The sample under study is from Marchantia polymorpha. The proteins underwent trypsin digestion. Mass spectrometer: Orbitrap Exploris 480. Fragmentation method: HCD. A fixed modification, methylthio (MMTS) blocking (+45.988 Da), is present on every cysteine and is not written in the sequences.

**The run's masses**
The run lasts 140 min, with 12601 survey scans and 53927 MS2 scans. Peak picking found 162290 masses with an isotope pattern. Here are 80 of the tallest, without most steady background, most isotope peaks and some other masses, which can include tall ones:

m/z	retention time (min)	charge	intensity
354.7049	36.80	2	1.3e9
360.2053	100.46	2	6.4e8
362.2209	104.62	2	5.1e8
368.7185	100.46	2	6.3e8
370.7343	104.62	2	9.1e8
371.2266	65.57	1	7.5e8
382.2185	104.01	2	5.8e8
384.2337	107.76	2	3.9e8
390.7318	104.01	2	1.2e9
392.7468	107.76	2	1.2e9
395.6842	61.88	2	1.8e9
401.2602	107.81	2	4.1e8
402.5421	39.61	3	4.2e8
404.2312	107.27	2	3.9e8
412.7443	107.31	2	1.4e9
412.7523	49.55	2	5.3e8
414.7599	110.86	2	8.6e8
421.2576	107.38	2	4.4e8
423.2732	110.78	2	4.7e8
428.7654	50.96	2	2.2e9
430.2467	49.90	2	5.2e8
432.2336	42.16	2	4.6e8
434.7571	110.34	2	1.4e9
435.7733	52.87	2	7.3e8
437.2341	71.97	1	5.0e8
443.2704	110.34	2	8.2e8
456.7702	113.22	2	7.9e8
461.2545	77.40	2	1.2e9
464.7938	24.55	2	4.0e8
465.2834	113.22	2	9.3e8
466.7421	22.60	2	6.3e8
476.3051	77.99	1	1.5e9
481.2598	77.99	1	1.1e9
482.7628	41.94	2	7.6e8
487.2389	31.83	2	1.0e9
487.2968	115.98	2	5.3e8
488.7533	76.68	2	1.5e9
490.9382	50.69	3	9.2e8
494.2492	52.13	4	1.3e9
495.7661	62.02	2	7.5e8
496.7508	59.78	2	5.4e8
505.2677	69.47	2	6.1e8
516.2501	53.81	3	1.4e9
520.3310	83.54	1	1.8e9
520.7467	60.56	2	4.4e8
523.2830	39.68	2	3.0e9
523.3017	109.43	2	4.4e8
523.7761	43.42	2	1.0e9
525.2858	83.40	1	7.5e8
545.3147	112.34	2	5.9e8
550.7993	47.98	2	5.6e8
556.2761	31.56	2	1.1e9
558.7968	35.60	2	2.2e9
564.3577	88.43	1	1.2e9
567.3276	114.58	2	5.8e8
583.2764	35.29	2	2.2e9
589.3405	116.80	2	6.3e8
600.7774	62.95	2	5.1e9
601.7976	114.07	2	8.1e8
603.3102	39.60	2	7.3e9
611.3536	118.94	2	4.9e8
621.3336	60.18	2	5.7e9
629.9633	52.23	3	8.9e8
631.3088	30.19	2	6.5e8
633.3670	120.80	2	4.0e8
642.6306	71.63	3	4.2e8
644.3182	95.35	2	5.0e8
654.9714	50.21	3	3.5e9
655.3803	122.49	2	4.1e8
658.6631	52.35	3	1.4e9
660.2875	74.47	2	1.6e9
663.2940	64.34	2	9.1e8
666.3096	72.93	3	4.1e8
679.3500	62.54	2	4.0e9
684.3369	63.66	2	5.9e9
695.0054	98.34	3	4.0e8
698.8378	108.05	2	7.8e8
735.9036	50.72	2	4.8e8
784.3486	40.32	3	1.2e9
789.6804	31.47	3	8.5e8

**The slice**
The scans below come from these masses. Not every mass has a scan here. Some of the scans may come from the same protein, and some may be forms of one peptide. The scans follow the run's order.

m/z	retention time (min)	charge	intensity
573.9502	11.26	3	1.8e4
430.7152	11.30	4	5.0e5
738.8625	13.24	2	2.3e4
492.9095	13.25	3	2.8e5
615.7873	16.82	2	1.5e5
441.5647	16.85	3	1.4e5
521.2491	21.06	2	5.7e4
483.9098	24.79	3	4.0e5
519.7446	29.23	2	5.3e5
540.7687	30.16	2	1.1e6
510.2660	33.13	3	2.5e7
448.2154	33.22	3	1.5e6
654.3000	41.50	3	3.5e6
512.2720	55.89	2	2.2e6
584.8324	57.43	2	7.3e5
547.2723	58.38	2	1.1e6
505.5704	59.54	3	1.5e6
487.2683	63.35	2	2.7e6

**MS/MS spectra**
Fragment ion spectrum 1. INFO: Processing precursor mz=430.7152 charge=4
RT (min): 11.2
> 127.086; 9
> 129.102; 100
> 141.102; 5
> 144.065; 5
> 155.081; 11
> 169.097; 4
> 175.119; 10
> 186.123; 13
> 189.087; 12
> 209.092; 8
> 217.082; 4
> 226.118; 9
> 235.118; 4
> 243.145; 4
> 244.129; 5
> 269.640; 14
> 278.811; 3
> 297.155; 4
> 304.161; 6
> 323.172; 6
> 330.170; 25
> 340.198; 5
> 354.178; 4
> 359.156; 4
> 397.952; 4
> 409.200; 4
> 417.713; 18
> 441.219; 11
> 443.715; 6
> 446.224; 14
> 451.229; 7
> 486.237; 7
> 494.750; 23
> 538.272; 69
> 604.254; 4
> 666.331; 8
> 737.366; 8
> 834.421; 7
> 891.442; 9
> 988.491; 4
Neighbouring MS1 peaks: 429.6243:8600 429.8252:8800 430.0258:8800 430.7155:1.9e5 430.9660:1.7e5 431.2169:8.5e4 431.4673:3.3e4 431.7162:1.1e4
Candidate: DKDTSGKPGPAQPHER
Certainty: firm
From: Uncharacterized protein (Mp_4g05080, A0AAF6B6I5)
Fragment ions: 175.119 = y(1), 304.161 = y(2), 441.219 = y(3), 538.272 = y(4), 269.640 = y(4) 2+, 666.331 = y(5), 737.366 = y(6), 834.421 = y(7), 417.713 = y(7) 2+, 278.811 = y(7) 3+, 891.442 = y(8), 446.224 = y(8) 2+, 988.491 = y(9), 494.750 = y(9) 2+, 330.170 = y(9) 3+, 244.129 = b(2), 359.156 = b(3), 604.254 = b(6), 443.715 = b(9) 2+, 409.200 = y(7)-NH3 2+, 486.237 = y(9)-NH3 2+, 226.118 = b(2)-H2O, 127.086 = PG-CO internal, 141.102 = PA-CO internal, 155.081 = PG internal, 169.097 = PA internal, 186.123 = GK internal, 189.087 = TS internal, 217.082 = DT internal, 235.118 = PH internal, 297.155 = PAQ internal, 323.172 = PGPA internal, 340.198 = GKPG internal, 354.178 = GPAQ internal, 451.229 = PGPAQ internal

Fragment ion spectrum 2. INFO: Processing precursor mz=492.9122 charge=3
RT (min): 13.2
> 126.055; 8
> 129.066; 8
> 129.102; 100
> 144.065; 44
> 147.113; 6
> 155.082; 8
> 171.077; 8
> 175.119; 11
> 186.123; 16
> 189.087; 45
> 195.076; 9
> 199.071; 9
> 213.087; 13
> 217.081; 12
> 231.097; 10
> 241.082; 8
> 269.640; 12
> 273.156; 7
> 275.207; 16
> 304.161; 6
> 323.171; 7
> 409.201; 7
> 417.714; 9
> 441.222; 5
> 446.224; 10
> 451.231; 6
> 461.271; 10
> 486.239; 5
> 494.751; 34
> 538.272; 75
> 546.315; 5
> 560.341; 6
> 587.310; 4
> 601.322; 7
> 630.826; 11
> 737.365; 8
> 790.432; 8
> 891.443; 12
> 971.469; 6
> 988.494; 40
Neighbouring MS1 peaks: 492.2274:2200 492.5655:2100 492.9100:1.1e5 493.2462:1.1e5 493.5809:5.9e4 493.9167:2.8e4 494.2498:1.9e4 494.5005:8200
Relative to scan 1, the neutral mass is about 243.12 Da lighter. The peaks in common include that scan's y(4), y(4) 2+, y(6), y(7) 2+, y(8), y(8) 2+, y(9) and y(9) 2+.
Candidate: DTSGKPGPAQPHER
Certainty: firm
From: Uncharacterized protein (Mp_4g05080, A0AAF6B6I5)
Fragment ions: 175.119 = y(1), 304.161 = y(2), 441.222 = y(3), 538.272 = y(4), 269.640 = y(4) 2+, 737.365 = y(6), 417.714 = y(7) 2+, 891.443 = y(8), 446.224 = y(8) 2+, 988.494 = y(9), 494.751 = y(9) 2+, 587.310 = y(11) 2+, 630.826 = y(12) 2+, 217.081 = b(2), 409.201 = y(7)-NH3 2+, 971.469 = y(9)-NH3, 486.239 = y(9)-NH3 2+, 199.071 = b(2)-H2O, 189.087 = a(2), 155.082 = PG internal, 186.123 = GK internal, 273.156 = SGK internal, 323.171 = PGPA internal, 451.231 = PGPAQ internal

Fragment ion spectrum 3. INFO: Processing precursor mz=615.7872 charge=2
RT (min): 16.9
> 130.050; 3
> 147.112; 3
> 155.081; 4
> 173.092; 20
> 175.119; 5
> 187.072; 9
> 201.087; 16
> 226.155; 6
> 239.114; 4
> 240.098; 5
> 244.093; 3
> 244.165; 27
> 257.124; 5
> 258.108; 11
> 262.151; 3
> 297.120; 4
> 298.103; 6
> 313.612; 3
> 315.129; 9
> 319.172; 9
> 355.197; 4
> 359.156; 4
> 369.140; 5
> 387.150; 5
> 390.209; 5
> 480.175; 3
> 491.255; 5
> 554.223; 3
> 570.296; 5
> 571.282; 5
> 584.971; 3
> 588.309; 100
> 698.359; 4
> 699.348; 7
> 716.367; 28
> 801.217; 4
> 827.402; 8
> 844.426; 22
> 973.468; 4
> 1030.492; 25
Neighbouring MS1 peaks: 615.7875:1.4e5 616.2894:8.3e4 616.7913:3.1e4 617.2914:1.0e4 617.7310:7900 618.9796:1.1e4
Candidate: AEGEQQPTAGSR
Certainty: firm
From: Uncharacterized protein (Mp_4g05080, A0AAF6B6I5)
Fragment ions: 175.119 = y(1), 262.151 = y(2), 319.172 = y(3), 390.209 = y(4), 491.255 = y(5), 588.309 = y(6), 716.367 = y(7), 844.426 = y(8), 973.468 = y(9), 1030.492 = y(10), 201.087 = b(2), 258.108 = b(3), 387.150 = b(4), 570.296 = y(6)-H2O, 571.282 = y(6)-NH3, 698.359 = y(7)-H2O, 699.348 = y(7)-NH3, 827.402 = y(8)-NH3, 240.098 = b(3)-H2O, 369.140 = b(4)-H2O, 173.092 = a(2), 359.156 = a(4), 187.072 = EG internal, 257.124 = QQ internal, 297.120 = GEQ-H2O internal, 315.129 = GEQ internal

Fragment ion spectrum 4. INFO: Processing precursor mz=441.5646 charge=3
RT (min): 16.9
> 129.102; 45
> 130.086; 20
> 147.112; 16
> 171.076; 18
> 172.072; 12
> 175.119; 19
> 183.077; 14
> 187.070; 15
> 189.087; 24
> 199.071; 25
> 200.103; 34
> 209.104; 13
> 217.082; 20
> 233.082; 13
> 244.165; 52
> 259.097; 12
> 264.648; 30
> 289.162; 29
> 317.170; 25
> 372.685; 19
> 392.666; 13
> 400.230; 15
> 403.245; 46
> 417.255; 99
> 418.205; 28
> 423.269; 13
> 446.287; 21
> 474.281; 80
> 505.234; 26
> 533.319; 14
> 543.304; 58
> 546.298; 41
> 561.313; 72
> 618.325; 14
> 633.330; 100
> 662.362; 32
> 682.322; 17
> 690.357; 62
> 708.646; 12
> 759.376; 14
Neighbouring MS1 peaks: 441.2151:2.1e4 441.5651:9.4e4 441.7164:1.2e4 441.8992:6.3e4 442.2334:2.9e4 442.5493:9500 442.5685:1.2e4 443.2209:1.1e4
Candidate: RVFASESEGGRK
Certainty: firm
From: Uncharacterized protein (Mp_4g05080, A0AAF6B6I5)
Fragment ions: 147.112 = y(1), 417.255 = y(4), 546.298 = y(5), 633.330 = y(6), 317.170 = y(6) 2+, 403.245 = b(3), 474.281 = b(4), 561.313 = b(5), 690.357 = b(6), 129.102 = y(1)-H2O, 130.086 = y(1)-NH3, 400.230 = y(4)-NH3, 264.648 = y(5)-H2O 2+, 372.685 = y(7)-H2O 2+, 543.304 = b(5)-H2O, 759.376 = b(7)-H2O, 446.287 = a(4), 533.319 = a(5), 662.362 = a(6), 187.070 = EG internal, 189.087 = SE-CO internal, 199.071 = SE-H2O internal, 217.082 = SE internal

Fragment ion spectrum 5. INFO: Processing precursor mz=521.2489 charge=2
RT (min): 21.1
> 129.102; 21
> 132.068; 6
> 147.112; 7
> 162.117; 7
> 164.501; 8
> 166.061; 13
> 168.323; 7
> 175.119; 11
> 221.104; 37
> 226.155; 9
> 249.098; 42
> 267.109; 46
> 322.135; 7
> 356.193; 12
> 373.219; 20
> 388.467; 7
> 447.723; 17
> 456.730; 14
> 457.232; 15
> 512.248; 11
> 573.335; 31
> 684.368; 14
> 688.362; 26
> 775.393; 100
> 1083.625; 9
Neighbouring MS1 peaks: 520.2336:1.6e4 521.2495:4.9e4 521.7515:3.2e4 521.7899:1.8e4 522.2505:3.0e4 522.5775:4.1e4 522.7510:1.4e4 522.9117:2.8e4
Candidate: EHSDSLPTR
Certainty: firm
From: Uncharacterized protein (Mp_4g05080, A0AAF6B6I5)
Fragment ions: 175.119 = y(1), 373.219 = y(3), 573.335 = y(5), 688.362 = y(6), 775.393 = y(7), 456.730 = y(8) 2+, 267.109 = b(2), 356.193 = y(3)-NH3, 447.723 = y(8)-H2O 2+, 249.098 = b(2)-H2O, 512.248 = precursor-H2O 2+, 457.232 = y(8) 2+ isotope

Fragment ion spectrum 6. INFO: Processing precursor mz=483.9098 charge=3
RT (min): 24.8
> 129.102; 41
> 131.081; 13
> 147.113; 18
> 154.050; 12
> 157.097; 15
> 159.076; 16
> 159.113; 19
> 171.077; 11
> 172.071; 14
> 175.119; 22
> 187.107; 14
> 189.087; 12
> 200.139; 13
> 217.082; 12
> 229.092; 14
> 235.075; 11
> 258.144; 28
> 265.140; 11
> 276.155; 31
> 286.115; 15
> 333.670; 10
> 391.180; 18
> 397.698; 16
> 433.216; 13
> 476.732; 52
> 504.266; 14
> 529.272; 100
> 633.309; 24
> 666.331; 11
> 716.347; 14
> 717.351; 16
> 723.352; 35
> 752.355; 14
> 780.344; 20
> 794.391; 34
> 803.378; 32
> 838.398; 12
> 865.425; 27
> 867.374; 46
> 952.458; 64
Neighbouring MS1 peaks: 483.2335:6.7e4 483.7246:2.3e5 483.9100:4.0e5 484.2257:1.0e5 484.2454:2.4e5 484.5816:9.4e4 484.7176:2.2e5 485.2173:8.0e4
Candidate: VGNNISAAGHPQER
Certainty: firm
From: Uncharacterized protein (Mp_4g05080, A0AAF6B6I5)
Fragment ions: 175.119 = y(1), 529.272 = y(4), 265.140 = y(4) 2+, 666.331 = y(5), 333.670 = y(5) 2+, 723.352 = y(6), 794.391 = y(7), 397.698 = y(7) 2+, 865.425 = y(8), 433.216 = y(8) 2+, 952.458 = y(9), 476.732 = y(9) 2+, 157.097 = b(2), 129.102 = a(2), 131.081 = SA-CO internal, 159.076 = SA internal, 172.071 = GN internal, 229.092 = NN internal, 286.115 = GNN internal

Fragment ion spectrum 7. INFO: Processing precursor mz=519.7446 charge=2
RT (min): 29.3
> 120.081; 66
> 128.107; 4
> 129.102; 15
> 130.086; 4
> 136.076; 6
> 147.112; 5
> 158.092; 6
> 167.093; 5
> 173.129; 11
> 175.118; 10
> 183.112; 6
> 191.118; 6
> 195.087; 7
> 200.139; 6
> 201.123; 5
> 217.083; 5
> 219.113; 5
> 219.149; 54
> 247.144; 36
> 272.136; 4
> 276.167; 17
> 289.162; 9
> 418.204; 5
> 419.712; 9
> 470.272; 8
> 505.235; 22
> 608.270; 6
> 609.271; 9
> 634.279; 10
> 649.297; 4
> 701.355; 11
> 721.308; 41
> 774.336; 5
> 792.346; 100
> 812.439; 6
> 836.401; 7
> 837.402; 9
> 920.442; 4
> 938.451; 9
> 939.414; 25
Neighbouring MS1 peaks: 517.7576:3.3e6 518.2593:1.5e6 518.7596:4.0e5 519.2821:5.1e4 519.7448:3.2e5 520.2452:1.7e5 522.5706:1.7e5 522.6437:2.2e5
Candidate: VFASESEGGR
Certainty: firm
From: Uncharacterized protein (Mp_4g05080, A0AAF6B6I5)
Fragment ions: 175.118 = y(1), 289.162 = y(3), 418.204 = y(4), 505.235 = y(5), 634.279 = y(6), 721.308 = y(7), 792.346 = y(8), 939.414 = y(9), 247.144 = b(2), 158.092 = y(1)-NH3, 272.136 = y(3)-NH3, 774.336 = y(8)-H2O, 219.149 = a(2), 191.118 = FA-CO internal, 217.083 = SE internal, 219.113 = FA internal, 120.081 = imm. F

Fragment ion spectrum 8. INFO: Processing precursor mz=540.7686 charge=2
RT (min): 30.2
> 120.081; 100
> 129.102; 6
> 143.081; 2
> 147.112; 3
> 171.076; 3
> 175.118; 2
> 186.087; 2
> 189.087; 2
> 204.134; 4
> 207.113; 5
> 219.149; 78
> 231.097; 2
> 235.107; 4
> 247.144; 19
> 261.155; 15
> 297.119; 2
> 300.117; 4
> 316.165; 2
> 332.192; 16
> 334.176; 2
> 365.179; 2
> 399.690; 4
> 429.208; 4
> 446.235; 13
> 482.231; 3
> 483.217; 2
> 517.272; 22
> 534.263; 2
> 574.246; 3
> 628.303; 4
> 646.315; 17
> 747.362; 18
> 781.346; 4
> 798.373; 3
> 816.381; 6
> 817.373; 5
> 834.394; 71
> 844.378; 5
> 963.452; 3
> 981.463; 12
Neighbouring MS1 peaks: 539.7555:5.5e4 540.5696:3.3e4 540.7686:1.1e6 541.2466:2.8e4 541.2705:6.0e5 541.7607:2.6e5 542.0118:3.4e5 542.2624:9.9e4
Candidate: VFSTEANAGGK
Certainty: firm
From: Uncharacterized protein (Mp_4g05080, A0AAF6B6I5)
Fragment ions: 147.112 = y(1), 204.134 = y(2), 261.155 = y(3), 332.192 = y(4), 446.235 = y(5), 517.272 = y(6), 646.315 = y(7), 747.362 = y(8), 834.394 = y(9), 981.463 = y(10), 247.144 = b(2), 334.176 = b(3), 129.102 = y(1)-H2O, 429.208 = y(5)-NH3, 628.303 = y(7)-H2O, 365.179 = y(8)-H2O 2+, 816.381 = y(9)-H2O, 817.373 = y(9)-NH3, 963.452 = y(10)-H2O, 482.231 = y(10)-H2O 2+, 316.165 = b(3)-H2O, 219.149 = a(2), 171.076 = ST-H2O internal, 186.087 = AN internal, 189.087 = ST internal, 207.113 = FS-CO internal, 231.097 = TE internal, 235.107 = FS internal, 120.081 = imm. F

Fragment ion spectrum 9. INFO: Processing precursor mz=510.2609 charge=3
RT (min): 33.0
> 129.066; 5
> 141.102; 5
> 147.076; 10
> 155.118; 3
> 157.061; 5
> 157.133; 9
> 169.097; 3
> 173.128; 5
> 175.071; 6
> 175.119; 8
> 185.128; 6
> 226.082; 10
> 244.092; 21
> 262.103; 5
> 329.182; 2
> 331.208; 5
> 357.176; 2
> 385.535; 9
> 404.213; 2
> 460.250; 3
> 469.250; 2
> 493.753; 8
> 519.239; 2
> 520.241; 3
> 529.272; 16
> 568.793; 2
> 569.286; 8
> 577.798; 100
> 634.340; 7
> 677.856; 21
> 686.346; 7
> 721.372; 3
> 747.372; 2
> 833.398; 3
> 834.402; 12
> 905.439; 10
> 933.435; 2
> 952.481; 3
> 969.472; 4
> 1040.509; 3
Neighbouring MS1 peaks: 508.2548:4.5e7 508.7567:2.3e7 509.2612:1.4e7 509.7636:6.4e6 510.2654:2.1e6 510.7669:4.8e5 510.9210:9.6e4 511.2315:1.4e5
Candidate: SSSLPASGRPEEGVR
Certainty: firm
From: Uncharacterized protein (Mp_4g05080, A0AAF6B6I5)
Fragment ions: 175.119 = y(1), 331.208 = y(3), 460.250 = y(4), 686.346 = y(6), 493.753 = y(9) 2+, 529.272 = y(10) 2+, 577.798 = y(11) 2+, 634.340 = y(12) 2+, 677.856 = y(13) 2+, 721.372 = y(14) 2+, 175.071 = b(2), 262.103 = b(3), 969.472 = y(9)-NH3, 1040.509 = y(10)-NH3, 568.793 = y(11)-H2O 2+, 569.286 = y(11)-NH3 2+, 157.061 = b(2)-H2O, 244.092 = b(3)-H2O, 357.176 = b(4)-H2O, 147.076 = a(2), 141.102 = PA-CO internal, 169.097 = PA internal, 469.250 = PASGR internal

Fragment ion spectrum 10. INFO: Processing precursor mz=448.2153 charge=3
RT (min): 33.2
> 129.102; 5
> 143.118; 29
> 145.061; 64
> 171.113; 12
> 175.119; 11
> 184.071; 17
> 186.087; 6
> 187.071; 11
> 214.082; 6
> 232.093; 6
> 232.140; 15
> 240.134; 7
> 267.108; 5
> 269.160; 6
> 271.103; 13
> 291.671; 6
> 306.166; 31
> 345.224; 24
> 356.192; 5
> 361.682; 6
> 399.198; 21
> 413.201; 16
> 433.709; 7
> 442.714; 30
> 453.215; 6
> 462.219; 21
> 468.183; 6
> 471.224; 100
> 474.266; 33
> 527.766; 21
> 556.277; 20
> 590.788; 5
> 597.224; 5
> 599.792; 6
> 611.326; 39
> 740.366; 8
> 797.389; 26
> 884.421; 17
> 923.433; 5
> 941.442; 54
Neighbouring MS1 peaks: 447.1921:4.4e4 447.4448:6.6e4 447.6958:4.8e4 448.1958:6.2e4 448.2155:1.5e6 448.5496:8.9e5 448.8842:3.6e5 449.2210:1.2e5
Candidate: SGSGLGSGEHELGR
Certainty: firm
From: Uncharacterized protein (Mp_4g05080, A0AAF6B6I5)
Fragment ions: 175.119 = y(1), 232.140 = y(2), 345.224 = y(3), 474.266 = y(4), 611.326 = y(5), 306.166 = y(5) 2+, 740.366 = y(6), 797.389 = y(7), 399.198 = y(7) 2+, 884.421 = y(8), 442.714 = y(8) 2+, 941.442 = y(9), 471.224 = y(9) 2+, 527.766 = y(10) 2+, 556.277 = y(11) 2+, 599.792 = y(12) 2+, 145.061 = b(2), 232.093 = b(3), 361.682 = y(6)-H2O 2+, 433.709 = y(8)-H2O 2+, 923.433 = y(9)-H2O, 462.219 = y(9)-H2O 2+, 590.788 = y(12)-H2O 2+, 214.082 = b(3)-H2O, 271.103 = b(4)-H2O, 143.118 = GL-CO internal, 171.113 = GL internal, 187.071 = GE internal, 267.108 = EH internal

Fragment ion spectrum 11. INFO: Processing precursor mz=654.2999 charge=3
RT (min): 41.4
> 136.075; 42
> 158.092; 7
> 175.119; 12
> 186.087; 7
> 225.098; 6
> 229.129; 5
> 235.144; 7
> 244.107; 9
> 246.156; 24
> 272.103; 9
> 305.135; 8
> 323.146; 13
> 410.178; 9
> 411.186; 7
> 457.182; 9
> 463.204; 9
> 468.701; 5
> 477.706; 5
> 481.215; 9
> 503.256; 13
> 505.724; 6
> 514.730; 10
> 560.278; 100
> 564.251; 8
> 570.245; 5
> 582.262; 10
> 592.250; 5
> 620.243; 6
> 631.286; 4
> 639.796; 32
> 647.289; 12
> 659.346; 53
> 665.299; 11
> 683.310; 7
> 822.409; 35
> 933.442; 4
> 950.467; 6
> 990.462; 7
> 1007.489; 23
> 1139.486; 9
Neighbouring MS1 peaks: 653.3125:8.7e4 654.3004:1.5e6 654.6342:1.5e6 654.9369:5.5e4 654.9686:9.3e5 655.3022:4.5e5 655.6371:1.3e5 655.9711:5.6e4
Candidate: no reliable match

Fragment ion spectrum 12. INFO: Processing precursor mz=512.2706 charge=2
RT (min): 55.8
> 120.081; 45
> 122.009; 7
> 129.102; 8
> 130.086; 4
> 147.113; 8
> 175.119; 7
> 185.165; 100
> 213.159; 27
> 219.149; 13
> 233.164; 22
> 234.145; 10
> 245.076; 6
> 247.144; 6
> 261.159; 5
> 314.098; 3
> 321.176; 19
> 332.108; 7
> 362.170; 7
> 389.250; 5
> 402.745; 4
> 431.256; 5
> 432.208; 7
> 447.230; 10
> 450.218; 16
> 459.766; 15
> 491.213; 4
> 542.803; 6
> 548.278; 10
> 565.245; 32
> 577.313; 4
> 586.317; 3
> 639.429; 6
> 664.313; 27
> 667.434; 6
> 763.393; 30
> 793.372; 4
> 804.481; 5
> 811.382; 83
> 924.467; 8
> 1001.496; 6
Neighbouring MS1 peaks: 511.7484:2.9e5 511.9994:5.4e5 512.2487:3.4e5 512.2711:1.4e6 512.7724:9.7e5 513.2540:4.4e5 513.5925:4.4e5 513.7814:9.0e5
Candidate: VIFVDESSK
Certainty: firm
From: Uncharacterized protein (Mp_4g05080, A0AAF6B6I5)
Fragment ions: 147.113 = y(1), 234.145 = y(2), 321.176 = y(3), 450.218 = y(4), 565.245 = y(5), 664.313 = y(6), 811.382 = y(7), 924.467 = y(8), 213.159 = b(2), 129.102 = y(1)-H2O, 130.086 = y(1)-NH3, 432.208 = y(4)-H2O, 793.372 = y(7)-H2O, 185.165 = a(2), 219.149 = FV-CO internal, 233.164 = IF-CO internal, 245.076 = DE internal, 247.144 = FV internal, 261.159 = IF internal, 314.098 = DES-H2O internal, 332.108 = DES internal, 362.170 = FVD internal, 491.213 = FVDE internal, 120.081 = imm. F

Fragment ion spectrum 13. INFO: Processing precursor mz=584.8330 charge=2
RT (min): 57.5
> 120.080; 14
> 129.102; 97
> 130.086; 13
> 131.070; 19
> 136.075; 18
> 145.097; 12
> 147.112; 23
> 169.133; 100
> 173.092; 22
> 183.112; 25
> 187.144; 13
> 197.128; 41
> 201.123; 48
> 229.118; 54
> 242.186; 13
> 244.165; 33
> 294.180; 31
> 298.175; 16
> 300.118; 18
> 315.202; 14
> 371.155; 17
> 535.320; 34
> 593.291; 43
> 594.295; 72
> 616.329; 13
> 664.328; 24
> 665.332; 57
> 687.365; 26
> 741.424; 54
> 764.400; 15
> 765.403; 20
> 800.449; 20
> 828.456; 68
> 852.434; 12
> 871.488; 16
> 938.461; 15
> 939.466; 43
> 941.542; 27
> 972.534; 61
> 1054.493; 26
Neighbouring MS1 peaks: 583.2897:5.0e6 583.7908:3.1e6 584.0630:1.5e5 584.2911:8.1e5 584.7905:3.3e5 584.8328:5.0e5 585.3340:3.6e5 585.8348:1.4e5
Candidate: PVTALASVDAPK
Certainty: firm
From: Uncharacterized protein (Mp_4g05080, A0AAF6B6I5)
Fragment ions: 147.112 = y(1), 244.165 = y(2), 315.202 = y(3), 616.329 = y(6), 687.365 = y(7), 800.449 = y(8), 871.488 = y(9), 972.534 = y(10), 197.128 = b(2), 298.175 = b(3), 129.102 = y(1)-H2O, 130.086 = y(1)-NH3, 535.320 = b(6)-H2O, 169.133 = a(2)

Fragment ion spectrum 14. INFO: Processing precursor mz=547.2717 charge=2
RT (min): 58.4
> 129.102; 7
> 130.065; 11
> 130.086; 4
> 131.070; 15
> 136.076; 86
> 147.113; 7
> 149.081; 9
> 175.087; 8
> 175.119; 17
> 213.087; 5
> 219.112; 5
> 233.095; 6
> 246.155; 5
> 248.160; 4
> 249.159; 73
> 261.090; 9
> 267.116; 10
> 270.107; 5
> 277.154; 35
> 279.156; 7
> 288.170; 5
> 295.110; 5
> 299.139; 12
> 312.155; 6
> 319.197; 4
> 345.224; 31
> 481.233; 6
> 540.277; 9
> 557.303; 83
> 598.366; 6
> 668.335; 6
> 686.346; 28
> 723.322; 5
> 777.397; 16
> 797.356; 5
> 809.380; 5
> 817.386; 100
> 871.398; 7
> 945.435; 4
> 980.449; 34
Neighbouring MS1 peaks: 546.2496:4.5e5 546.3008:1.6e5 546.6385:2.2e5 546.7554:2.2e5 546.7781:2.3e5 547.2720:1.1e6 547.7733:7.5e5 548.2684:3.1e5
Candidate: IYMEPDVAR
Certainty: firm
From: Uncharacterized protein (Mp_4g05080, A0AAF6B6I5)
Fragment ions: 175.119 = y(1), 246.155 = y(2), 345.224 = y(3), 557.303 = y(5), 279.156 = y(5) 2+, 686.346 = y(6), 817.386 = y(7), 980.449 = y(8), 277.154 = b(2), 540.277 = y(5)-NH3, 668.335 = y(6)-H2O, 249.159 = a(2), 213.087 = PD internal, 233.095 = ME-CO internal, 261.090 = ME internal, 267.116 = YM-CO internal, 295.110 = YM internal, 312.155 = PDV internal, 136.076 = imm. Y

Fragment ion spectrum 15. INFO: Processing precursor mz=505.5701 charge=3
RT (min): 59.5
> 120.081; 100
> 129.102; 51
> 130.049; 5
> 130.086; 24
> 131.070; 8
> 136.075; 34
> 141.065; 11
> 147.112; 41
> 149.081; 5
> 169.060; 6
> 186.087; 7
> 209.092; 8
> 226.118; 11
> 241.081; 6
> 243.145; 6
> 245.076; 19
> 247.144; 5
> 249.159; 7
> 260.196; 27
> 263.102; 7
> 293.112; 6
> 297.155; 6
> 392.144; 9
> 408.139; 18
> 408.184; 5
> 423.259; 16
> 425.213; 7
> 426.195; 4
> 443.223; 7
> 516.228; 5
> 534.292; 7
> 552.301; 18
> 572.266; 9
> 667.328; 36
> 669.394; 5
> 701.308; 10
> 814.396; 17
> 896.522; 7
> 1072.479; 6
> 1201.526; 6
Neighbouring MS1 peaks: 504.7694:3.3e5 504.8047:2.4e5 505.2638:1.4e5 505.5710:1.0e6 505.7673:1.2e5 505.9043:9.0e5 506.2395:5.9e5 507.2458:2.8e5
Candidate: ANKEEEFDEYIK
Certainty: firm
From: Uncharacterized protein (Mp_4g05080, A0AAF6B6I5)
Fragment ions: 147.112 = y(1), 260.196 = y(2), 423.259 = y(3), 552.301 = y(4), 667.328 = y(5), 814.396 = y(6), 1072.479 = y(8), 1201.526 = y(9), 186.087 = b(2), 443.223 = b(4), 572.266 = b(5), 701.308 = b(6), 129.102 = y(1)-H2O, 130.086 = y(1)-NH3, 534.292 = y(4)-H2O, 169.060 = b(2)-NH3, 297.155 = b(3)-NH3, 149.081 = b(3)-NH3 2+, 425.213 = b(4)-H2O, 426.195 = b(4)-NH3, 243.145 = NK internal, 245.076 = DE internal, 263.102 = FD internal, 293.112 = EY internal, 392.144 = EFD internal, 408.139 = DEY internal, 516.228 = KEEE internal, 120.081 = imm. F, 136.075 = imm. Y

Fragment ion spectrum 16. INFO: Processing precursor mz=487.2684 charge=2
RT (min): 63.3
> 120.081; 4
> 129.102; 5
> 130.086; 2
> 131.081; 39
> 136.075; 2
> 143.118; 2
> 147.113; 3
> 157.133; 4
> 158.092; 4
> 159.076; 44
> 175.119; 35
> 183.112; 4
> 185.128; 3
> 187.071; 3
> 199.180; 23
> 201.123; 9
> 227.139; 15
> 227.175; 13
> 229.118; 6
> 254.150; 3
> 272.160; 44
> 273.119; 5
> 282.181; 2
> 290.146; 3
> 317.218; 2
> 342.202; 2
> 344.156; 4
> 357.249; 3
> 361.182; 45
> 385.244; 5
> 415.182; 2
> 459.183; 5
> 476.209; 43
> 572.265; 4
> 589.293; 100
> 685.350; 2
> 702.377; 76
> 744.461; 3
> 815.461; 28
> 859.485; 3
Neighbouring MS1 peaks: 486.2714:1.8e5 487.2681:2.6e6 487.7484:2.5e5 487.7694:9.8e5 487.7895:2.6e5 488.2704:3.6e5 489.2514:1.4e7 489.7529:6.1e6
Candidate: SALLLDADR
Certainty: firm
From: 50S ribosomal protein L31 (AXG93_167s1390, A0A176WNA1)
Fragment ions: 175.119 = y(1), 290.146 = y(2), 361.182 = y(3), 476.209 = y(4), 589.293 = y(5), 702.377 = y(6), 815.461 = y(7), 159.076 = b(2), 272.160 = b(3), 385.244 = b(4), 158.092 = y(1)-NH3, 273.119 = y(2)-NH3, 344.156 = y(3)-NH3, 459.183 = y(4)-NH3, 572.265 = y(5)-NH3, 685.350 = y(6)-NH3, 254.150 = b(3)-H2O, 131.081 = a(2), 357.249 = a(4), 157.133 = AL-CO internal, 185.128 = AL internal, 187.071 = DA internal, 199.180 = LL-CO internal, 201.123 = LD-CO internal, 227.175 = LL internal, 229.118 = LD internal, 342.202 = LLD internal, 415.182 = LDAD internal

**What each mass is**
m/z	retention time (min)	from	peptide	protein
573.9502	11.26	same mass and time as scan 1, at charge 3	DKDTSGKPGPAQPHER	Uncharacterized protein (A0AAF6B6I5)
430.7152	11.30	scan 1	DKDTSGKPGPAQPHER	Uncharacterized protein (A0AAF6B6I5)
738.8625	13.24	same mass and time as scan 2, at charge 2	DTSGKPGPAQPHER	Uncharacterized protein (A0AAF6B6I5)
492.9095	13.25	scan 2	DTSGKPGPAQPHER	Uncharacterized protein (A0AAF6B6I5)
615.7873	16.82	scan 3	AEGEQQPTAGSR	Uncharacterized protein (A0AAF6B6I5)
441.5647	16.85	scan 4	RVFASESEGGRK	Uncharacterized protein (A0AAF6B6I5)
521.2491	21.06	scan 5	EHSDSLPTR	Uncharacterized protein (A0AAF6B6I5)
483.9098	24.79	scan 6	VGNNISAAGHPQER	Uncharacterized protein (A0AAF6B6I5)
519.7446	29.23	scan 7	VFASESEGGR	Uncharacterized protein (A0AAF6B6I5)
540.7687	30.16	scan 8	VFSTEANAGGK	Uncharacterized protein (A0AAF6B6I5)
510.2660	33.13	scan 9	SSSLPASGRPEEGVR	Uncharacterized protein (A0AAF6B6I5)
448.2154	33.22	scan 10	SGSGLGSGEHELGR	Uncharacterized protein (A0AAF6B6I5)
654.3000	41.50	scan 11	unknown	-
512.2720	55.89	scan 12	VIFVDESSK	Uncharacterized protein (A0AAF6B6I5)
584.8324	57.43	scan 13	PVTALASVDAPK	Uncharacterized protein (A0AAF6B6I5)
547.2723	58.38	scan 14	IYMEPDVAR	Uncharacterized protein (A0AAF6B6I5)
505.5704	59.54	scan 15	ANKEEEFDEYIK	Uncharacterized protein (A0AAF6B6I5)
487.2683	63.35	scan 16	SALLLDADR	50S ribosomal protein L31 (A0A176WNA1)

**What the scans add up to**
- Scans 1, 2, 3, 4, 5, 6, 7, 8, 9, 10, 12, 13, 14 and 15: 14 peptides of Uncharacterized protein (Mp_4g05080, A0AAF6B6I5). These scans cover residues 515-540, 571-593, 853-861, 905-916, 924-938, 1020-1031, 1086-1101, 1121-1132, 1184-1194 and 1477-1485 of its 1693 residues.